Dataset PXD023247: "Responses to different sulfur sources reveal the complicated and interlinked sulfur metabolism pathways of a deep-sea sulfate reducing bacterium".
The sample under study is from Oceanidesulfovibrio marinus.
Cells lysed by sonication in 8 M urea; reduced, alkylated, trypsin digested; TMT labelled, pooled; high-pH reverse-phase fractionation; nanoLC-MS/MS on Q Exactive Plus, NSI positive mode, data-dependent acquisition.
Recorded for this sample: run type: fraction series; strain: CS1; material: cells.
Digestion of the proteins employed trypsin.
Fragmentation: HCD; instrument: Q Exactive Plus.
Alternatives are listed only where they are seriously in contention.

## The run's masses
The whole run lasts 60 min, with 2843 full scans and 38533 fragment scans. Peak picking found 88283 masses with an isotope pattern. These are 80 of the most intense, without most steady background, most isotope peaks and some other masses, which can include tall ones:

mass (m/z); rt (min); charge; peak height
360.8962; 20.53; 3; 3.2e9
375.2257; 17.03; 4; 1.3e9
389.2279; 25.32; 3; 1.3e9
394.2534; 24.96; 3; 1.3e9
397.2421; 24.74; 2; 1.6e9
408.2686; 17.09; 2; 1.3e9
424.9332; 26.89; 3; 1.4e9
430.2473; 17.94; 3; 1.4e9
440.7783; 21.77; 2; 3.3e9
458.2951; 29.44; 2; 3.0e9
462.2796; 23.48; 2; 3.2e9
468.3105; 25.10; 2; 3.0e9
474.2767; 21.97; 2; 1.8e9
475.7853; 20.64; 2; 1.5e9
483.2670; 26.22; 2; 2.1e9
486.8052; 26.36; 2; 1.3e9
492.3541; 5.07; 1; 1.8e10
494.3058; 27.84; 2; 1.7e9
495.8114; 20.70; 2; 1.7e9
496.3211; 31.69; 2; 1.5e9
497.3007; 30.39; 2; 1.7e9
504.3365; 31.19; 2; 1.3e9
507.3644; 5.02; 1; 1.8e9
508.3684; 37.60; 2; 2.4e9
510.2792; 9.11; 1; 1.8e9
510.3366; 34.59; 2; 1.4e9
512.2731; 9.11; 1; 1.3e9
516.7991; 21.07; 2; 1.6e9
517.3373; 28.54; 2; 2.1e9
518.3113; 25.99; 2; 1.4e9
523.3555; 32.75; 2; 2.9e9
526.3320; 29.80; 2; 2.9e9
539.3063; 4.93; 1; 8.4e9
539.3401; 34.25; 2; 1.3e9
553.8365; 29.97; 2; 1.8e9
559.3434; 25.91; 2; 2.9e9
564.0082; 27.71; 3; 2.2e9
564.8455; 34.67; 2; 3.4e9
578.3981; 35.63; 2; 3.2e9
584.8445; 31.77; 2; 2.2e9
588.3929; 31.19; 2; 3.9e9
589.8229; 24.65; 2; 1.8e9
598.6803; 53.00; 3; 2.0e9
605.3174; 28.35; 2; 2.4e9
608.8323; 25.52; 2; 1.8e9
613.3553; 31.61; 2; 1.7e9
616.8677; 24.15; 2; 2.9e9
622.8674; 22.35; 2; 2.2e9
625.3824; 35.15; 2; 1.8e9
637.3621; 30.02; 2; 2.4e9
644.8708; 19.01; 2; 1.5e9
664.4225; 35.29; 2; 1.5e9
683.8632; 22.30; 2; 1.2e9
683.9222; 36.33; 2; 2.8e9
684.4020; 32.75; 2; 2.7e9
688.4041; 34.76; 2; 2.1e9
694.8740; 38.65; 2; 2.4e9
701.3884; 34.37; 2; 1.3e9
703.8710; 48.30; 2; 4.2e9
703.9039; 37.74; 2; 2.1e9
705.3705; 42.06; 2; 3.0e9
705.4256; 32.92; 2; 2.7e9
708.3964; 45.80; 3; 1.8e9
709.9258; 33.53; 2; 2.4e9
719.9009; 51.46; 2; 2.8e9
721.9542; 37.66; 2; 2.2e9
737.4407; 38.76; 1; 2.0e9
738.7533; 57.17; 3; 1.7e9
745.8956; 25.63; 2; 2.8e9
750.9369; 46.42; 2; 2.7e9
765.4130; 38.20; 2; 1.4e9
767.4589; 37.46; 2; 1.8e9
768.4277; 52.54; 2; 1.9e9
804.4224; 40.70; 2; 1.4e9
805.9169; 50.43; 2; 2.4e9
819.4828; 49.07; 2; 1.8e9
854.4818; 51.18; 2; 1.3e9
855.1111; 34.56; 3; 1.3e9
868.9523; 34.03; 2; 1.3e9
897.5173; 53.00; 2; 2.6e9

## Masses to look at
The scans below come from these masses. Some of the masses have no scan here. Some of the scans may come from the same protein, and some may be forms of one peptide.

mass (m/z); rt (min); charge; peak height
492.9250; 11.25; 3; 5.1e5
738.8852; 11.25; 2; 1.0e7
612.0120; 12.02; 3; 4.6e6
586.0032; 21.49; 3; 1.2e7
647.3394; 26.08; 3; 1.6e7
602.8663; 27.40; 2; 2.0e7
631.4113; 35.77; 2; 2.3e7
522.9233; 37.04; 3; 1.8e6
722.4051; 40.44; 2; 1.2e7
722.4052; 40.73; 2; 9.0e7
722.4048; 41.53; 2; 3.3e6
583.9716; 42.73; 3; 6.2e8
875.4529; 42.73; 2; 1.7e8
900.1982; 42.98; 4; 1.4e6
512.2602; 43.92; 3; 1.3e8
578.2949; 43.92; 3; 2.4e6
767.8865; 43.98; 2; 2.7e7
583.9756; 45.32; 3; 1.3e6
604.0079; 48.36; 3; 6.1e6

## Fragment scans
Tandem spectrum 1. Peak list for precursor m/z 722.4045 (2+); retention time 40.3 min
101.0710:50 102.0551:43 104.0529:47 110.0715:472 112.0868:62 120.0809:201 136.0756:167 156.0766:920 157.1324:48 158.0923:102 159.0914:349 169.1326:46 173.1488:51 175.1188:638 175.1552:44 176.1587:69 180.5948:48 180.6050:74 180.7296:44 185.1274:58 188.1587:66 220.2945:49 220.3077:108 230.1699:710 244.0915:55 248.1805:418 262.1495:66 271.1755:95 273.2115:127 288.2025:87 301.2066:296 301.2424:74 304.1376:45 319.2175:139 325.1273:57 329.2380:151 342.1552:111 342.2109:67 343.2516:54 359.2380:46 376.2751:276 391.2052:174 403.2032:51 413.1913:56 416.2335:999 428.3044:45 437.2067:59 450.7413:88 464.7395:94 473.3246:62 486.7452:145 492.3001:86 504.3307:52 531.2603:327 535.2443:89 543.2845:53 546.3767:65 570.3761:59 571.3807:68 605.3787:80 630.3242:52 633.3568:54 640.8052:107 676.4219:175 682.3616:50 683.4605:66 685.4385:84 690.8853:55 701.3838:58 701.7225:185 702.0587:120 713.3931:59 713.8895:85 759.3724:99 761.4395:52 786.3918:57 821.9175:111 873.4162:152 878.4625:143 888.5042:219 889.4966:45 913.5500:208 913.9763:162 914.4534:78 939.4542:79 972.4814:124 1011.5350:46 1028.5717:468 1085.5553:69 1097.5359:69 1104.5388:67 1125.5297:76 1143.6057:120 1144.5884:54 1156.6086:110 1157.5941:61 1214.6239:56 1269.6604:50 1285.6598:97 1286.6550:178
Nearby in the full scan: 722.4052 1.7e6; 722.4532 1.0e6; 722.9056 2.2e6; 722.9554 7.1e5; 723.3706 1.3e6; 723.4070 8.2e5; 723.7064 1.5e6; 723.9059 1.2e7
Sequence: (+229.16)-AN(+0.98)DVENVLALR
Confidence: 99%
Other contenders: -
Annotated peaks:
imm. E: 102.06
imm. R-NH3: 112.09
y1-NH3: 158.09
y1: 175.12
whole tag: 230.17
y2-NH3: 271.18
a1: 273.21
y2: 288.20
b1: 301.21
y3-NH3: 342.21
y3: 359.24
b2: 416.23
b3: 531.26
b4: 630.32
y6: 685.44
precursor-H2O^2+: 713.39
precursor-NH3^2+: 713.89
b5: 759.37
b6: 873.42
y8: 913.55
b7: 972.48
y9-NH3: 1011.54
y9: 1028.57
b8: 1085.56
y10: 1143.61
b9: 1156.61

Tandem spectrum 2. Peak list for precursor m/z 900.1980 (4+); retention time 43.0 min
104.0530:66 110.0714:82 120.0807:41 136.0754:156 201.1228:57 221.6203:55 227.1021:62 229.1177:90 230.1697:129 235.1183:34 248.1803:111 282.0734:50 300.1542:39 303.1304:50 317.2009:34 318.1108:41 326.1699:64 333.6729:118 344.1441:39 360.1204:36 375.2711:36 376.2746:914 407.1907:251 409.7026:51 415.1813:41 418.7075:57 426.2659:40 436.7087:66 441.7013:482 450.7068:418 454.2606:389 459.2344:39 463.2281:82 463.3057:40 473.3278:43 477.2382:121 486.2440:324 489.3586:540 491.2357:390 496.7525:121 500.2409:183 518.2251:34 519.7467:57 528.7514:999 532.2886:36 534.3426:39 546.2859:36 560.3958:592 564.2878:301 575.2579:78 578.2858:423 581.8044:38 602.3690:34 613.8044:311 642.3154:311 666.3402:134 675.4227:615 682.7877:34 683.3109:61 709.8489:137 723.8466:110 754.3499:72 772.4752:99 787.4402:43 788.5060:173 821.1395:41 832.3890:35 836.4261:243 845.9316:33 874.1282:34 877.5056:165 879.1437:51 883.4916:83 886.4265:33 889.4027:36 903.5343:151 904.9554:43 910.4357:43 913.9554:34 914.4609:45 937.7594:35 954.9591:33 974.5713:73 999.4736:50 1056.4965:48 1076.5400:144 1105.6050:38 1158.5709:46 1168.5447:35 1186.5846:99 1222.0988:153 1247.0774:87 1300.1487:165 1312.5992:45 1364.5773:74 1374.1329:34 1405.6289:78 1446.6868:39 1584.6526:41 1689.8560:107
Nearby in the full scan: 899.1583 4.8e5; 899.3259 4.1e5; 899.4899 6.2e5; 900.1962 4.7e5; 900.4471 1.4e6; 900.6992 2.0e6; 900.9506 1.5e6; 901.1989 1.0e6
Sequence: (+229.16)-SHPDM(+15.99)SVGVAGYPEVHPEAESAMADLDALK(+229.16)
Confidence: 99%
Other contenders: -
Annotated peaks:
imm. M: 104.05
imm. H: 110.07
imm. Y: 136.08
int(EV-CO): 201.12
int(PE): 227.10
int(EV): 229.12
whole tag: 230.17
int(HP): 235.12
int(ADL): 300.15
b1: 317.20
int(MAD): 318.11
int(PEV): 326.17
b4^2+: 333.67
int(DLD): 344.14
int(PDM(+15.99)): 360.12
y1: 376.27
b5^2+: 407.19
int(ADLD): 415.18
a2: 426.27
b6-H2O^2+: 441.70
b6^2+: 450.71
b2: 454.26
int(PEVH): 463.23
y2: 489.36
b7-H2O^2+: 491.24
b7^2+: 500.24
b8-H2O^2+: 519.75
b8^2+: 528.75
y3: 560.40
b9^2+: 578.29
b10^2+: 613.80
b11^2+: 642.32
b4: 666.34
y4: 675.42
b12^2+: 723.85
y5: 788.51
y29^4+: 821.14
y14-H2O^2+: 836.43
b15^2+: 886.43
y6: 903.53
y15-H2O^2+: 904.96
y15^2+: 913.96
y15^2+ isotope: 914.46
b16^2+: 954.96
y7: 974.57
b7: 999.47
b8: 1056.50
y18^2+: 1076.54
y8: 1105.61
y20^2+: 1186.58
y21^2+: 1222.10
b22^2+: 1247.08
y23^2+: 1300.15
b23^2+: 1312.60
b25^2+: 1405.63
b12: 1446.69
y14: 1689.86

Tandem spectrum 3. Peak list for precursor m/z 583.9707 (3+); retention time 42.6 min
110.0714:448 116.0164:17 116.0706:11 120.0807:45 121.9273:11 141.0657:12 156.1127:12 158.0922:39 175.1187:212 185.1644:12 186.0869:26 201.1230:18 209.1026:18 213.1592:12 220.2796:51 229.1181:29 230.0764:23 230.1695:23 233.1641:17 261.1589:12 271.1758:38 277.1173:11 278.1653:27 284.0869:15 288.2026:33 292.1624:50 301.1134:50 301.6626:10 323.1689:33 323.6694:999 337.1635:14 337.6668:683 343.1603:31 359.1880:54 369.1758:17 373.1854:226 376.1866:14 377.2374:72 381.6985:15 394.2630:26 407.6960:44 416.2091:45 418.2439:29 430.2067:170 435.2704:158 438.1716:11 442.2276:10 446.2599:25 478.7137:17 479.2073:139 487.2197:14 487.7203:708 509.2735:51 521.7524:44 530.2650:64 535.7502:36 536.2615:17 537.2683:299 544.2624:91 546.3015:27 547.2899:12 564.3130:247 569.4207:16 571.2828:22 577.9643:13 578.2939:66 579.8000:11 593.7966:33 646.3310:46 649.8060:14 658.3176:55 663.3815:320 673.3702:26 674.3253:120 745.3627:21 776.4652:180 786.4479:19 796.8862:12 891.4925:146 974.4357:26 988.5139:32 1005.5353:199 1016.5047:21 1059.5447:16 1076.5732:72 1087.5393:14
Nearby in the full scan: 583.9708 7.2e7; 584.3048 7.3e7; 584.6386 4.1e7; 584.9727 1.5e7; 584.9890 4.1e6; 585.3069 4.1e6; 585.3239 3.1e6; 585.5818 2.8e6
Sequence: (+229.16)-FC(+57.02)HANDLVEFIR
Confidence: 99%
Other contenders: -
Annotated peaks:
imm. H: 110.07
imm. F: 120.08
y1-NH3: 158.09
y1: 175.12
int(LV-CO): 185.16
int(AN): 186.09
int(DL-CO): 201.12
int(HA): 209.10
int(LV): 213.16
int(DL): 229.12
int(ND): 230.08
whole tag: 230.17
int(FI-CO): 233.16
int(FI): 261.16
y2-NH3: 271.18
int(EF): 277.12
y2: 288.20
int(AND): 301.11
b3^2+: 337.67
int(NDL): 343.16
b4^2+: 373.19
int(VEF): 376.19
b1: 377.24
y3-NH3: 418.24
b5^2+: 430.21
y3: 435.27
int(HAND): 438.17
int(NDLV): 442.23
b6-H2O^2+: 478.71
b6-NH3^2+: 479.21
b6^2+: 487.72
a2: 509.27
b7-NH3^2+: 535.75
b2: 537.27
b7^2+: 544.26
y4-H2O: 546.30
y4-NH3: 547.29
y4: 564.31
precursor-H2O^3+: 577.96
precursor-NH3^3+: 578.29
b8^2+: 593.80
a3: 646.33
b9-NH3^2+: 649.81
b9^2+: 658.32
y5: 663.38
b3: 674.33
b4: 745.36
y6: 776.47
y7: 891.49
b6: 974.44
y8-NH3: 988.51
y8: 1005.54
y9-NH3: 1059.54
y9: 1076.57

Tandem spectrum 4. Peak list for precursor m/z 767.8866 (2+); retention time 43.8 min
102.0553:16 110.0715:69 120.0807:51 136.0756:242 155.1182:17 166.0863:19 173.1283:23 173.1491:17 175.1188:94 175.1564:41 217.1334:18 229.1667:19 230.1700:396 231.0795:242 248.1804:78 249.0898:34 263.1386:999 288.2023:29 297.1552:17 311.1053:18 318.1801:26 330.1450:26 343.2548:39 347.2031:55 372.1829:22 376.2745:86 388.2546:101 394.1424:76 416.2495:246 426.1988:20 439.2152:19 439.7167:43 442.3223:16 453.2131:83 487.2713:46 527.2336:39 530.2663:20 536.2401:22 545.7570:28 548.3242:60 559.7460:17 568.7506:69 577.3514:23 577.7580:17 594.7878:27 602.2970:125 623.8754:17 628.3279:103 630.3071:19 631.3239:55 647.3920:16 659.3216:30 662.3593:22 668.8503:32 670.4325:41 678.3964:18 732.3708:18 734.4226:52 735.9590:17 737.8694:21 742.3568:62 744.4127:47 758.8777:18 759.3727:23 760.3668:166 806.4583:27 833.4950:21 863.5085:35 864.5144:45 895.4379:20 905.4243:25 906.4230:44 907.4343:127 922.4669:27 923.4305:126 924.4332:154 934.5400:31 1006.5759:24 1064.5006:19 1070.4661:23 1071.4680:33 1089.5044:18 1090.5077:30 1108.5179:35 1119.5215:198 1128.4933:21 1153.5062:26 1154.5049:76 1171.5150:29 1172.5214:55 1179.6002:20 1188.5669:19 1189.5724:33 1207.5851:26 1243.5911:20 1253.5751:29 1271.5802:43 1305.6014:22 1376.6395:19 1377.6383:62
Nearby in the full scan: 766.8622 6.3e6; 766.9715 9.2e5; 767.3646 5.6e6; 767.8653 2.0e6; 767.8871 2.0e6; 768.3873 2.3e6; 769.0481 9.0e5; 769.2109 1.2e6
Sequence: (+229.16)-WPDFFHEATR
Confidence: 99%
Other contenders: -
Annotated peaks:
imm. E: 102.06
imm. H: 110.07
imm. F: 120.08
y1: 175.12
whole tag: 230.17
y3: 347.20
a1: 388.25
b1: 416.25
b6^2+: 530.27
b7^2+: 594.79
b3: 628.33
b8^2+: 630.31
y6-H2O: 742.36
precursor-H2O^2+: 758.88
precursor-NH3^2+: 759.37
y6: 760.37
y7: 907.43
b5: 922.47
y9: 1119.52
b7: 1188.57

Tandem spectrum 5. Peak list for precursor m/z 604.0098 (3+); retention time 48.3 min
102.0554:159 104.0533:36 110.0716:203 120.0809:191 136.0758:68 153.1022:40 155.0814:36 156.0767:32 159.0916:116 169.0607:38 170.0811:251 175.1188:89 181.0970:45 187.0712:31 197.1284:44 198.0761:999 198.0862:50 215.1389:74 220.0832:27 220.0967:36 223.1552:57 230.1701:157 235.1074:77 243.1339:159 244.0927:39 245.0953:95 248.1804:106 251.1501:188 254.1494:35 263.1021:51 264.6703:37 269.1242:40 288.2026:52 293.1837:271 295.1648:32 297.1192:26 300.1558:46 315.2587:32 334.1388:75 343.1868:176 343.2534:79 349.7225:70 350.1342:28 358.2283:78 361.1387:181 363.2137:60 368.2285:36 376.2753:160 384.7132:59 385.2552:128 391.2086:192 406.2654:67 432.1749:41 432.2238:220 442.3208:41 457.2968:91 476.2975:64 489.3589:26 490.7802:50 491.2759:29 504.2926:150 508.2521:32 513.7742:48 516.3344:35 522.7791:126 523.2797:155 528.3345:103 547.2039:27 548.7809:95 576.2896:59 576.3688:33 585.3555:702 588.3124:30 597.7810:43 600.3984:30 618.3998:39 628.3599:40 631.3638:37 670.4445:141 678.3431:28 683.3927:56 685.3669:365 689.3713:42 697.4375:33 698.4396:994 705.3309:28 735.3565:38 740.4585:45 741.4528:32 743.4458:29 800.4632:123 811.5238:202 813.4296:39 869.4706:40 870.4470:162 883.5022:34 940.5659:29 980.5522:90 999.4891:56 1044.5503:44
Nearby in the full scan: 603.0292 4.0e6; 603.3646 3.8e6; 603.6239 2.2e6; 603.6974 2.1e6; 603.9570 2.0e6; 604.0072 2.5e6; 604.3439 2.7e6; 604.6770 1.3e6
Sequence: (+229.16)-QVAGLLEGGAPGVHLY
Confidence: 99%
Other contenders: -
Annotated peaks:
imm. E: 102.06
imm. H: 110.07
imm. Y: 136.08
whole tag: 230.17
int(EGG): 244.09
int(PGV): 254.15
y2: 295.16
int(LEG): 300.16
y6^2+: 343.19
b1: 358.23
int(PGVH): 391.21
y3: 432.22
b2: 457.30
int(PGVHL): 504.29
b3: 528.33
b4: 585.36
y5: 588.31
a5: 670.44
y6: 685.37
b5: 698.44
b6: 811.52
y8: 813.43
y9: 870.45
b7: 940.57
b8-NH3: 980.55
y10: 999.49

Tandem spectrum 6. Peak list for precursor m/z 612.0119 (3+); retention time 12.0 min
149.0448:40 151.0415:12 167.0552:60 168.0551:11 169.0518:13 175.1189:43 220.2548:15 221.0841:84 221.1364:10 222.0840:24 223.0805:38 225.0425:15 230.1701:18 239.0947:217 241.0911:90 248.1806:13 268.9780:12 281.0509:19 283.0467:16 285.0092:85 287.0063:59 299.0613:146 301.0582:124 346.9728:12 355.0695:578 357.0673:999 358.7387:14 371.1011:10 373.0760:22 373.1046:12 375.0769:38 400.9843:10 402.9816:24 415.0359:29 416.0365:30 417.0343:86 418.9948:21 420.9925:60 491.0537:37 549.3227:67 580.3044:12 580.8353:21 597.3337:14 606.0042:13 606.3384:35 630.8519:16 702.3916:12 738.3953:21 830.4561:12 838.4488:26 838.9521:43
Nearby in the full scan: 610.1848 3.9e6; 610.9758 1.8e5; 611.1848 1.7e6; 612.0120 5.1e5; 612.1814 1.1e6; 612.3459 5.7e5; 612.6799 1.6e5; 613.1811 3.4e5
Sequence: (+229.16)-K(+229.16)EGSGNTGATNLAR
Confidence: 90%
Other contenders: -
Annotated peaks:
y1: 175.12
whole tag: 230.17
b2^2+: 358.74
precursor-H2O^3+: 606.00
precursor-NH3^3+: 606.34
b9^2+: 630.85
y7: 702.39
b11^2+: 738.40
b13^2+: 830.46

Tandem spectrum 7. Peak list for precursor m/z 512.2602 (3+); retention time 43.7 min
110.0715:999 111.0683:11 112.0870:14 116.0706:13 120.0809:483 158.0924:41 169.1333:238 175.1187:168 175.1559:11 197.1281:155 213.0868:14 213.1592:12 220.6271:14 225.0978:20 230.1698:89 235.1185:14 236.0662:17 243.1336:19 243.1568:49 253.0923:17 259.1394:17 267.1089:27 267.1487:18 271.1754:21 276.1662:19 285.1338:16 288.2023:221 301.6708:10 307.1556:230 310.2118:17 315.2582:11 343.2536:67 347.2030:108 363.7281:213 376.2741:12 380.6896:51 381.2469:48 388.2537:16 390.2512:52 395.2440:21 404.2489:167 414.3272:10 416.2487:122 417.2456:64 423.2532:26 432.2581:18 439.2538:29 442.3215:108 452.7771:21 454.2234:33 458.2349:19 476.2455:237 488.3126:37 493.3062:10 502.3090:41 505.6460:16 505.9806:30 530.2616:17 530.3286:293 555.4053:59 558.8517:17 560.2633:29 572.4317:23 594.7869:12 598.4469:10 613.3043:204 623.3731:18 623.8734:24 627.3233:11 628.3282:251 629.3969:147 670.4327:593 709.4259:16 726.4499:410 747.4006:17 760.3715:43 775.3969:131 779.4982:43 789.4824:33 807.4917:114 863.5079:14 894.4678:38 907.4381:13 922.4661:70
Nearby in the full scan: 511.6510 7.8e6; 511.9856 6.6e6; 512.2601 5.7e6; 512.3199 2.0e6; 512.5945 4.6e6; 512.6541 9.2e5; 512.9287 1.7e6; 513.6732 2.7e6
Same neutral mass as scan 4, in a different charge state and at about the same time. Shared peaks include that scan's b3, b5, b6^2+, b7^2+, y1, y3, y6 and y7.
Sequence: (+229.16)-WPDFFHEATR
Confidence: 99%
Other contenders: -
Annotated peaks:
imm. H: 110.07
imm. R-NH3: 112.09
imm. F: 120.08
y1-NH3: 158.09
y1: 175.12
int(PD): 213.09
whole tag: 230.17
y2-NH3: 259.14
int(HE): 267.11
y2: 276.17
int(FH): 285.13
y5^2+: 307.16
y3: 347.20
y6^2+: 380.69
a1: 388.25
b1: 416.25
y7^2+: 454.22
y4-H2O: 458.23
y4: 476.25
b6^2+: 530.26
y9^2+: 560.26
b7^2+: 594.79
y5: 613.30
b3: 628.33
a4: 747.40
y6: 760.37
b4: 775.40
a5: 894.47
y7: 907.44
b5: 922.47
Likely also present: (+229.16)-LVLDHPVIELR (3+), giving y2 288.20, y3 417.25, b2 442.32, y4 530.33, b3 555.41, y5 629.40, b4 670.43, y6 726.45, b5 807.49, y7 863.51

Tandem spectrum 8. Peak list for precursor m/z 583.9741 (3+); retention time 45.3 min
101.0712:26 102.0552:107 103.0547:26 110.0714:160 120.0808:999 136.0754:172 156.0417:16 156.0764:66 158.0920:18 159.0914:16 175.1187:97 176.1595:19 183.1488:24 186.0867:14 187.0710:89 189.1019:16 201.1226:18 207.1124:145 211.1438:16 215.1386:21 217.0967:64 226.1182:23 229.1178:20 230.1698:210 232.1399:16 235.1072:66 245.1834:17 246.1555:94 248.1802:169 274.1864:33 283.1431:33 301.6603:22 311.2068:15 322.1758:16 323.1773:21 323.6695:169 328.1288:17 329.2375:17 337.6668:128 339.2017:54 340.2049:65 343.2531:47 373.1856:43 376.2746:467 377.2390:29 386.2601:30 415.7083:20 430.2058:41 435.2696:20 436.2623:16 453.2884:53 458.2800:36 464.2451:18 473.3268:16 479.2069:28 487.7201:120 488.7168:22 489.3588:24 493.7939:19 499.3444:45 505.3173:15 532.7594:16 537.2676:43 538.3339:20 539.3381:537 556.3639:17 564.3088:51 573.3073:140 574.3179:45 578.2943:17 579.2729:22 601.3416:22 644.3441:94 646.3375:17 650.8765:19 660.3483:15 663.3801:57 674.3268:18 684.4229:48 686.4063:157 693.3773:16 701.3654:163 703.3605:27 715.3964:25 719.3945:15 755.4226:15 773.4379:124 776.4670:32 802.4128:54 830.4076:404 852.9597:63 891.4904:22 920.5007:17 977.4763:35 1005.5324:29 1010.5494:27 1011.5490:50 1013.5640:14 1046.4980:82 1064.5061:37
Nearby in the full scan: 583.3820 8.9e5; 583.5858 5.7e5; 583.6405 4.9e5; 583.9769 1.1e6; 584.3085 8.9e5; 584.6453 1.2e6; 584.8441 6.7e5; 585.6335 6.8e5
Same precursor as scan 3, but 3 min later. The peaks in common include that scan's b6^2+, y1, y3, y4, y5, y6, y7 and y8.
Sequence: (+229.16)-FC(+57.02)HANDLVEFIR
Confidence: 90%
Other contenders: -
Annotated peaks:
imm. E: 102.06
imm. H: 110.07
imm. F: 120.08
y1-NH3: 158.09
y1: 175.12
whole tag: 230.17
b3^2+: 337.67
b4^2+: 373.19
b1: 377.24
b5^2+: 430.21
y3: 435.27
b6-NH3^2+: 479.21
b6^2+: 487.72
b2: 537.27
y4: 564.31
precursor-NH3^3+: 578.29
a3: 646.34
y5: 663.38
b3: 674.33
y6: 776.47
y7: 891.49
y8: 1005.53

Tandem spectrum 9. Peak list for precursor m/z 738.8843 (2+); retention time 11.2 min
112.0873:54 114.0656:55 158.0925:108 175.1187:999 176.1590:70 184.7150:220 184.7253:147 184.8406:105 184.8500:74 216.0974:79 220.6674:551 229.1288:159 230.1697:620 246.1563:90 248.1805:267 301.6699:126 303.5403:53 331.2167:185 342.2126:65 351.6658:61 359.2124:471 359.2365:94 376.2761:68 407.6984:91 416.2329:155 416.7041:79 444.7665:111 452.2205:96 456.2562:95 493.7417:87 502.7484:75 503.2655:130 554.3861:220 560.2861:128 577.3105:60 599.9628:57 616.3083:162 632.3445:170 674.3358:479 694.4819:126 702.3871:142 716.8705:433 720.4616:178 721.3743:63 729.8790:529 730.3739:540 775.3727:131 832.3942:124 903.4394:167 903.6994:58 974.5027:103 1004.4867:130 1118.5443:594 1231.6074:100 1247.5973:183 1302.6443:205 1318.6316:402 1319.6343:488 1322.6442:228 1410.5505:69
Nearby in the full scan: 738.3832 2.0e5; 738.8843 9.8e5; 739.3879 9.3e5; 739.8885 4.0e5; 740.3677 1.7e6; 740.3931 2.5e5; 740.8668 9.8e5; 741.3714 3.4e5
Sequence: (+229.16)-EGSGNTGATNLAR
Confidence: 99%
Other contenders: -
Annotated peaks:
imm. R-NH3: 112.09
y1-NH3: 158.09
y1: 175.12
int(NT): 216.10
y2-NH3: 229.13
whole tag: 230.17
y2: 246.16
a1: 331.22
y3-NH3: 342.21
b1: 359.21
y3: 359.24
b2: 416.23
y4-NH3: 456.26
b3: 503.27
b4: 560.29
b5: 674.34
y7: 702.39
precursor-H2O^2+: 729.88
precursor-NH3^2+: 730.37
b6: 775.37
b7: 832.39
b8: 903.44
y10: 974.50
b9: 1004.49
b10: 1118.54
b11: 1231.61
b12: 1302.64

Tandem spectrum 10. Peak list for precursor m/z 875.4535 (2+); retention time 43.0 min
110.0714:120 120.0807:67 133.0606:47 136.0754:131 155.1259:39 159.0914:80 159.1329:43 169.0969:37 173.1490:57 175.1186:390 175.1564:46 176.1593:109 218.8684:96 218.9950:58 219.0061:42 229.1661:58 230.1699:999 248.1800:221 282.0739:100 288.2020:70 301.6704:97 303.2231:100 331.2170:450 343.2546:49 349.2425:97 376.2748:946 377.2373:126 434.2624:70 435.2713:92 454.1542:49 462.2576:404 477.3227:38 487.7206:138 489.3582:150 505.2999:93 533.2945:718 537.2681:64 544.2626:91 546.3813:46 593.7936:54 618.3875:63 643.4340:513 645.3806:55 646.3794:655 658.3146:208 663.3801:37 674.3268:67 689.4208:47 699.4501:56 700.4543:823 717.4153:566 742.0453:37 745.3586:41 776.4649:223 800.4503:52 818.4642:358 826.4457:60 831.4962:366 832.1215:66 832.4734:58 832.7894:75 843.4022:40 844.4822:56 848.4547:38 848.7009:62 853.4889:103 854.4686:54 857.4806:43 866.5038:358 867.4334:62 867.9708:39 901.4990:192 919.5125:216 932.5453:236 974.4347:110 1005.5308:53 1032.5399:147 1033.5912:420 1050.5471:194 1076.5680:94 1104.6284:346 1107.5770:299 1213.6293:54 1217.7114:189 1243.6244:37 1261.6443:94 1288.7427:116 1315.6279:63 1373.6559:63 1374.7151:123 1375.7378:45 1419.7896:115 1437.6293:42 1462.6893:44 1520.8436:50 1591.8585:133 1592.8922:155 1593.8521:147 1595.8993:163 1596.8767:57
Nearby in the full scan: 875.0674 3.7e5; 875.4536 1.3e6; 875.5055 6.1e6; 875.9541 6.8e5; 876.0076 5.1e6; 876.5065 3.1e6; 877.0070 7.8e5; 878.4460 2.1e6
The same neutral mass as scan 3, at another charge and at about the same time. Recurring here: scan 3's b9^2+, y1, y2, y3, y5, y6, y8 and y9.
Sequence: (+229.16)-FC(+57.02)HANDLVEFIR
Confidence: 99%
Other contenders: -
Annotated peaks:
imm. H: 110.07
imm. F: 120.08
y1: 175.12
whole tag: 230.17
y2: 288.20
a1: 349.24
b1: 377.24
y3: 435.27
b6^2+: 487.72
b2: 537.27
b7^2+: 544.26
b8^2+: 593.79
b9^2+: 658.31
y5: 663.38
b3: 674.33
b4: 745.36
y6: 776.46
b6: 974.43
y8: 1005.53
y9: 1076.57
y10: 1213.63
b9: 1315.63
y11: 1373.66
b10: 1462.69

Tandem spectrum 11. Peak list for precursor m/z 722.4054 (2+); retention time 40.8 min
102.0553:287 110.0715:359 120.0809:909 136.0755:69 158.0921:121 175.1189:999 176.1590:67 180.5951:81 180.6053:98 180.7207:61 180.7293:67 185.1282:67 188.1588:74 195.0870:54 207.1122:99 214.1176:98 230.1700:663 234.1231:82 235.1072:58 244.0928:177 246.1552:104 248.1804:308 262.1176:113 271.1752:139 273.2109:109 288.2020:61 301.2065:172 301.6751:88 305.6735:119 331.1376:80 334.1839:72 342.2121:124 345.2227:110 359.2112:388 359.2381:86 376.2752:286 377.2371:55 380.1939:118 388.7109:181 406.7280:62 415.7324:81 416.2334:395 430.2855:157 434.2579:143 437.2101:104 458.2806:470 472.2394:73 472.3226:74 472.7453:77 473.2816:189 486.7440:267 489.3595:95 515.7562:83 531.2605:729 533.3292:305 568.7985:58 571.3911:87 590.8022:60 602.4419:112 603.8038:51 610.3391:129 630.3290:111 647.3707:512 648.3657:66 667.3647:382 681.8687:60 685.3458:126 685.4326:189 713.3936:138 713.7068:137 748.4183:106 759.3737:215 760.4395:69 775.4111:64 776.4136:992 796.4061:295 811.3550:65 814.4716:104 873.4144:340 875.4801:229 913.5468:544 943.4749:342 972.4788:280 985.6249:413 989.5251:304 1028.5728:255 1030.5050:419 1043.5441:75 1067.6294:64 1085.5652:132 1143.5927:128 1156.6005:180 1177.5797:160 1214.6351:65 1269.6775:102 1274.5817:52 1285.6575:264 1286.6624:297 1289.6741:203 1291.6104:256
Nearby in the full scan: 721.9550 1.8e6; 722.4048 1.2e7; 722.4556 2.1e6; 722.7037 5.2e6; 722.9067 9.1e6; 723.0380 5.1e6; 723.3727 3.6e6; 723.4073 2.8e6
Same precursor as scan 1. Shared peaks include that scan's b9, y1, y2, y3, y6, y8, y9 and y10.
Sequence: (+229.16)-AN(+0.98)DVENVLALR
Confidence: 99%
Other contenders: -
Annotated peaks:
imm. E: 102.06
y1-NH3: 158.09
y1: 175.12
whole tag: 230.17
y2-NH3: 271.18
a1: 273.21
y2: 288.20
b1: 301.21
y3-NH3: 342.21
y3: 359.24
b2: 416.23
y4: 472.32
b3: 531.26
y5: 571.39
b4: 630.33
y6: 685.43
precursor-H2O^2+: 713.39
b5: 759.37
y7: 814.47
b6: 873.41
y8: 913.55
b7: 972.48
y9: 1028.57
b8: 1085.57
y10: 1143.59
b9: 1156.60
b10: 1269.68

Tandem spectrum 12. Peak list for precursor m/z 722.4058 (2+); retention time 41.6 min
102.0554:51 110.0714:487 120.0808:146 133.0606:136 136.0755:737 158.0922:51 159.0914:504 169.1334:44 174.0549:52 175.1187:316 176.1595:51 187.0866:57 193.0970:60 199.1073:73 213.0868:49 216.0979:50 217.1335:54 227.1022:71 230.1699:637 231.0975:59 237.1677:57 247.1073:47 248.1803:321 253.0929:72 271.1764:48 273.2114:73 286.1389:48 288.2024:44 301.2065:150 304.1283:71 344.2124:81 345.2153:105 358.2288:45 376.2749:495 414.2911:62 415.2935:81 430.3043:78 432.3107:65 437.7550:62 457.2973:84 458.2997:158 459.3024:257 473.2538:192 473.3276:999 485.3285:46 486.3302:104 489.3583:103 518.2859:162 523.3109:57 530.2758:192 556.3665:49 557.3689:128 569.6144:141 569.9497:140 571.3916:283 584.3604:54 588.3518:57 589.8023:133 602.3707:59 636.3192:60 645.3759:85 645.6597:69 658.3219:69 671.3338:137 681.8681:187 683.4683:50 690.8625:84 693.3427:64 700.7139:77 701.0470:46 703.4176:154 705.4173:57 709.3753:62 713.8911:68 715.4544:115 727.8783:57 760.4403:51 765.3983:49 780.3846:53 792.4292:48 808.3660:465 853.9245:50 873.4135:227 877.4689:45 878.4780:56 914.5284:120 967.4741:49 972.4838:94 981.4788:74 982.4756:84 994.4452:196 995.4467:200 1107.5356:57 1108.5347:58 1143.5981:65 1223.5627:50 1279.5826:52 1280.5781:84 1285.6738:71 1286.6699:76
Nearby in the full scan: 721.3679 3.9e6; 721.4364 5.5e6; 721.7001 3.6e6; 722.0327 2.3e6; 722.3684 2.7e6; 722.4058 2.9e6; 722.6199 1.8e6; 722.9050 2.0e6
The same precursor as scan 11. A modification may sit on another residue here, which would move the fragments between the two sites. Recurring here: that scan's b1, b6, b7, y1, y2, y5 and y10.
Sequence: (+229.16)-ANDVEN(+0.98)VLALR
Confidence: 70%
Other contenders: -
Annotated peaks:
imm. E: 102.06
y1-NH3: 158.09
y1: 175.12
whole tag: 230.17
y2-NH3: 271.18
a1: 273.21
y2: 288.20
b1: 301.21
b3: 530.28
y5: 571.39
precursor-NH3^2+: 713.89
b6: 873.41
y8: 914.53
b7: 972.48
y10: 1143.60

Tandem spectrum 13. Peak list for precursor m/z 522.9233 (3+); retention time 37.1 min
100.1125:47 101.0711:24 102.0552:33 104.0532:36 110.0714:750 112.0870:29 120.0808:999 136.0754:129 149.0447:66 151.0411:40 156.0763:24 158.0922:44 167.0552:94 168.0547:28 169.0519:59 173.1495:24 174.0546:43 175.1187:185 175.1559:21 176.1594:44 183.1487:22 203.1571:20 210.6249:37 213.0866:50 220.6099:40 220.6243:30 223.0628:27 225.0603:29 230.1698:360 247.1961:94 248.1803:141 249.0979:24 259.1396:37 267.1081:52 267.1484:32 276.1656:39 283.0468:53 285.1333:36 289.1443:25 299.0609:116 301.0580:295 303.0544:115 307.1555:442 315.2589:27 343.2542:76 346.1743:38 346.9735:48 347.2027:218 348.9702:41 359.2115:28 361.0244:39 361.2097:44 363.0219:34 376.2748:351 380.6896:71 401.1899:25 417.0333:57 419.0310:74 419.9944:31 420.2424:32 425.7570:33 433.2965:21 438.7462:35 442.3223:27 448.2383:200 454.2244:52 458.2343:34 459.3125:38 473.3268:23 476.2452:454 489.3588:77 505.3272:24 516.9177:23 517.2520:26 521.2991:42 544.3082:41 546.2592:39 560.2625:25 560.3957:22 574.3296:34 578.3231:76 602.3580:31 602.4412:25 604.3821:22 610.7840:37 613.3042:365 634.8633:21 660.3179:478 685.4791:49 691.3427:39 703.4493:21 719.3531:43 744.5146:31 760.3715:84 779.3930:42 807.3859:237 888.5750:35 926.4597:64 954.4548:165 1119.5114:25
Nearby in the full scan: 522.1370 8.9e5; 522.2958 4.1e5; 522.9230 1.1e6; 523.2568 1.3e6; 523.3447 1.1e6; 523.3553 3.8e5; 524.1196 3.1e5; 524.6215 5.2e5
Compared with scan 7, this peptide measures about 31.99 Da heavier. The peaks in common include scan 7's y3, y4, y5, y5^2+, y6, y6^2+, y7^2+ and y9^2+. Shifted by that mass, divided by the ion's charge: scan 7's b1 to 448.24, b3 to 660.32, b4 to 807.39, b5 to 954.45, b6^2+ to 546.26.
Sequence: (+229.16)-W(+31.99)PDFFHEATR
Confidence: 90%
Other contenders: -
Annotated peaks:
imm. E: 102.06
imm. H: 110.07
imm. R-NH3: 112.09
imm. F: 120.08
y1-NH3: 158.09
y1: 175.12
int(PD): 213.09
whole tag: 230.17
int(HE-H2O): 249.10
y2-NH3: 259.14
int(HE): 267.11
y2: 276.17
int(FH): 285.13
y5^2+: 307.16
y3: 347.20
y6^2+: 380.69
a1: 420.24
b1: 448.24
y7^2+: 454.22
y4-H2O: 458.23
y4: 476.25
precursor-H2O^3+: 516.92
precursor-H2O^3+ isotope: 517.25
b6^2+: 546.26
y9^2+: 560.26
b7^2+: 610.78
y5: 613.30
b3: 660.32
y6: 760.37
a4: 779.39
b4: 807.39
a5: 926.46
b5: 954.45
y9: 1119.51

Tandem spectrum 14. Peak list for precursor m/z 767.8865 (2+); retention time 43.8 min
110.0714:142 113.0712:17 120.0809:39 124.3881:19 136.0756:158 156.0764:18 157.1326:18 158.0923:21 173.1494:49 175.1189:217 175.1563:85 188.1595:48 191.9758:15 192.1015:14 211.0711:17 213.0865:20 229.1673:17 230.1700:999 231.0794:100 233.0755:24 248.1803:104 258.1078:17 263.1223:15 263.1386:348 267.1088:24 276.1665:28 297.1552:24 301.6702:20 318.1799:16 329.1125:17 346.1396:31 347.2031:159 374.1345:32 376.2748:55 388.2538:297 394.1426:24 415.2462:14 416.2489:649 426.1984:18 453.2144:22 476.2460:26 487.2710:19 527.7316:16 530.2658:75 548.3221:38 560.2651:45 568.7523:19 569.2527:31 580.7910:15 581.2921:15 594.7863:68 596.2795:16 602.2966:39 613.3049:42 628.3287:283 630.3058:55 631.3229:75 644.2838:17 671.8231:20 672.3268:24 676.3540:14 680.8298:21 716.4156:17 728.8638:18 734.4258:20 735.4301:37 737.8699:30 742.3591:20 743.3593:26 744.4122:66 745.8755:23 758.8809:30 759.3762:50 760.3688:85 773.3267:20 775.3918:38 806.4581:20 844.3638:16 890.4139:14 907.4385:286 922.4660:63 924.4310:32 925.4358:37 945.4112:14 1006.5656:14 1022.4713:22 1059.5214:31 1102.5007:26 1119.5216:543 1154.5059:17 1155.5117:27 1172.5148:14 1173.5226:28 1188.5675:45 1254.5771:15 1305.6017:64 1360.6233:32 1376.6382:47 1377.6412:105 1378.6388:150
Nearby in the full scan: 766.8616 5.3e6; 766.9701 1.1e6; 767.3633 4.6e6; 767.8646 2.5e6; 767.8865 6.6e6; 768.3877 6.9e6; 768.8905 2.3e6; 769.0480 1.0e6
The same precursor as scan 4 and at about the same time. The peaks in common include scan 4's b7, b7^2+, b8^2+, y1, y3, y6, y7 and y9.
Sequence: (+229.16)-WPDFFHEATR
Confidence: 99%
Other contenders: -
Annotated peaks:
imm. H: 110.07
imm. F: 120.08
y1-NH3: 158.09
y1: 175.12
int(PD): 213.09
whole tag: 230.17
int(HE): 267.11
y2: 276.17
y3: 347.20
a1: 388.25
b1: 416.25
y4: 476.25
b6^2+: 530.27
y9^2+: 560.27
b7^2+: 594.79
y5-NH3: 596.28
y5: 613.30
b3: 628.33
b8^2+: 630.31
int(PDFFH): 644.28
b9-H2O^2+: 671.82
b9-H2O^2+ isotope: 672.33
b9^2+: 680.83
y6-H2O: 742.36
precursor-H2O^2+: 758.88
precursor-NH3^2+: 759.38
y6: 760.37
int(PDFFHE): 773.33
b4: 775.39
y7-NH3: 890.41
y7: 907.44
b5: 922.47
y8: 1022.47
b6: 1059.52
y9-NH3: 1102.50
y9: 1119.52
b7: 1188.57

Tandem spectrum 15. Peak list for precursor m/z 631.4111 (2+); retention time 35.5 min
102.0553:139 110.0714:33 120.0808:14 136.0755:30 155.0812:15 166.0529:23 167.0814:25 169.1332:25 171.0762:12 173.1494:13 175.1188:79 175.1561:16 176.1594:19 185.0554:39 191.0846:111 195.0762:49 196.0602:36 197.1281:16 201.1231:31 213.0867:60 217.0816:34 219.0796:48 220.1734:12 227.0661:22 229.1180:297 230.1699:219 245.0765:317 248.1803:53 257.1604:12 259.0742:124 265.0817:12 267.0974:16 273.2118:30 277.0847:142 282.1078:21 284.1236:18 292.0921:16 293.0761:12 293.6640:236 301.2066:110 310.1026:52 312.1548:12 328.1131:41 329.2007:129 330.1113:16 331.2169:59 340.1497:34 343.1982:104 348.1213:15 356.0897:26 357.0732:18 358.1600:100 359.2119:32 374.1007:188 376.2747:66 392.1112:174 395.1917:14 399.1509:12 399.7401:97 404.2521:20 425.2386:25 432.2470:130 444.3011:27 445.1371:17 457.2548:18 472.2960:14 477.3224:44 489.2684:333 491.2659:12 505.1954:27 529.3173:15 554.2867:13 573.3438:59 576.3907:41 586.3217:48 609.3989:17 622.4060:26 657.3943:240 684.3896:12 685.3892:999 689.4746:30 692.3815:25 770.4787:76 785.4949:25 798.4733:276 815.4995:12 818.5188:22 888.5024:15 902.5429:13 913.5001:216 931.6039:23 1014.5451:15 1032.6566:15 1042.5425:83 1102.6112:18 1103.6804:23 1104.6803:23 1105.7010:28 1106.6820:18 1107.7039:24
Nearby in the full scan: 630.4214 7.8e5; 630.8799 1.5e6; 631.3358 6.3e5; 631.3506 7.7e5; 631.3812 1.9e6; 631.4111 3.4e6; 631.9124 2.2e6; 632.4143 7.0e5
Sequence: (+229.16)-TLEIVTK(+229.16)
Confidence: 80%
Other contenders: -
Annotated peaks:
imm. E: 102.06
whole tag: 230.17
b1: 331.22
y1: 376.27
b2: 444.30
y2: 477.32
b3: 573.34
y3: 576.39
precursor-H2O^2+: 622.41
y4: 689.47
b5: 785.49
y5: 818.52
y6: 931.60

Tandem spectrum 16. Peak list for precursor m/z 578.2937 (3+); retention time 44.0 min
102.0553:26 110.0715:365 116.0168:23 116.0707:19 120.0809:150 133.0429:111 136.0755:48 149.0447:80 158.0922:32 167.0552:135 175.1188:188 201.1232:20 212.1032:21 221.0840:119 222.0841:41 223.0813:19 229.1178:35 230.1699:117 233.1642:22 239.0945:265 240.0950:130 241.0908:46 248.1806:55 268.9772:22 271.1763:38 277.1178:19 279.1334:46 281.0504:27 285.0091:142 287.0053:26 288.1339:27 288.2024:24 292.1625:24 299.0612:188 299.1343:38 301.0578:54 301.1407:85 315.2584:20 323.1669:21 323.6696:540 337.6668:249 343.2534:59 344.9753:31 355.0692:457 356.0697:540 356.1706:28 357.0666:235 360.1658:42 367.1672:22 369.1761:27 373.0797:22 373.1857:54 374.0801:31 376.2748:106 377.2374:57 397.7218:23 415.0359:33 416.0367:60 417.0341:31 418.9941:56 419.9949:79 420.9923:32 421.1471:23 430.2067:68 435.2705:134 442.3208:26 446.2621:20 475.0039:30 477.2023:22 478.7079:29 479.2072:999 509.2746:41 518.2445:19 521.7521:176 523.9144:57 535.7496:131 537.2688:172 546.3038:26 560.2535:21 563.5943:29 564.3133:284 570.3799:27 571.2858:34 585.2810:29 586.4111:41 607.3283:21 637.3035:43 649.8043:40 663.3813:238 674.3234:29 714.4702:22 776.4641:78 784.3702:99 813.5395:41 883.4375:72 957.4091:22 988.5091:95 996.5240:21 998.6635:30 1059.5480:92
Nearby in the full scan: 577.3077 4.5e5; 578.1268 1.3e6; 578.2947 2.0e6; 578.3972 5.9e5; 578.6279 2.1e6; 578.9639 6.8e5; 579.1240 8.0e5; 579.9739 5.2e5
Compared with scan 3, this peptide measures about 17.03 Da lighter. Recurring here: that scan's b3^2+, b4^2+, y1, y2, y3, y4, y5 and y6. Shifted by that mass, divided by the ion's charge: scan 3's b6 to 957.41, b6^2+ to 479.21, b7^2+ to 535.75, b8^2+ to 585.28, b9^2+ to 649.80.
Sequence: (+229.16)-FC(+57.02)HAN(-17.03)DLVEFIR
Confidence: 60%
Other contenders: -
Annotated peaks:
imm. E: 102.06
imm. H: 110.07
imm. F: 120.08
imm. C(cam): 133.04
y1-NH3: 158.09
y1: 175.12
whole tag: 230.17
y2-NH3: 271.18
y2: 288.20
b3^2+: 337.67
b4^2+: 373.19
b1: 377.24
int(HAN(-17.03)D): 421.15
y3: 435.27
b6^2+: 479.21
a2: 509.27
b7^2+: 535.75
b2: 537.27
y4-H2O: 546.30
y4: 564.31
b8^2+: 585.28
b9^2+: 649.80
y5: 663.38
b3: 674.32
y6: 776.46
b6: 957.41
y8: 988.51
y9: 1059.55

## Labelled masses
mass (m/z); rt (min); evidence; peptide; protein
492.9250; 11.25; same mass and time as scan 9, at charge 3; (+229.16)-EGSGNTGATNLAR; plsY
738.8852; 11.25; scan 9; (+229.16)-EGSGNTGATNLAR; plsY
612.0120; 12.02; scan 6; (+229.16)-K(+229.16)EGSGNTGATNLAR; plsY
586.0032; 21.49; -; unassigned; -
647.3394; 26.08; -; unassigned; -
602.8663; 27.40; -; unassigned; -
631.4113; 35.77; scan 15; (+229.16)-TLEIVTK(+229.16) (uncertain); metF, if the peptide is right
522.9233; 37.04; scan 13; (+229.16)-W(+31.99)PDFFHEATR; metF
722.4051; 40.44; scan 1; (+229.16)-AN(+0.98)DVENVLALR; metF
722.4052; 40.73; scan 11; (+229.16)-AN(+0.98)DVENVLALR; metF
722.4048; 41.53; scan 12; (+229.16)-ANDVEN(+0.98)VLALR (uncertain); metF, if the peptide is right
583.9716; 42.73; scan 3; (+229.16)-FC(+57.02)HANDLVEFIR; metF
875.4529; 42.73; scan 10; (+229.16)-FC(+57.02)HANDLVEFIR; metF
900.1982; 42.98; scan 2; (+229.16)-SHPDM(+15.99)SVGVAGYPEVHPEAESAMADLDALK(+229.16); metF
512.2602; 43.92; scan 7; (+229.16)-WPDFFHEATR; metF
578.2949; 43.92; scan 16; (+229.16)-FC(+57.02)HAN(-17.03)DLVEFIR (uncertain); metF, if the peptide is right
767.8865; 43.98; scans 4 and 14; (+229.16)-WPDFFHEATR; metF
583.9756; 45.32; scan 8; (+229.16)-FC(+57.02)HANDLVEFIR; metF
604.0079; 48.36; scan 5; (+229.16)-QVAGLLEGGAPGVHLY; metF

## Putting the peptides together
- Scans 1, 2, 3, 4, 5, 7, 8, 10, 11, 13 and 14: 5 peptides of Methylenetetrahydrofolate reductase (metF, A0A6P1ZMM6). These scans cover residues 27-36, 97-107, 124-135, 137-166 and 266-281 of its 309 residues. Scans 12, 15 and 16 may belong here too.
- Scans 6 and 9: 2 peptides of Glycerol-3-phosphate acyltransferase (plsY, A0A6M4XDK9). These scans cover residues 32-45 of its 199 residues.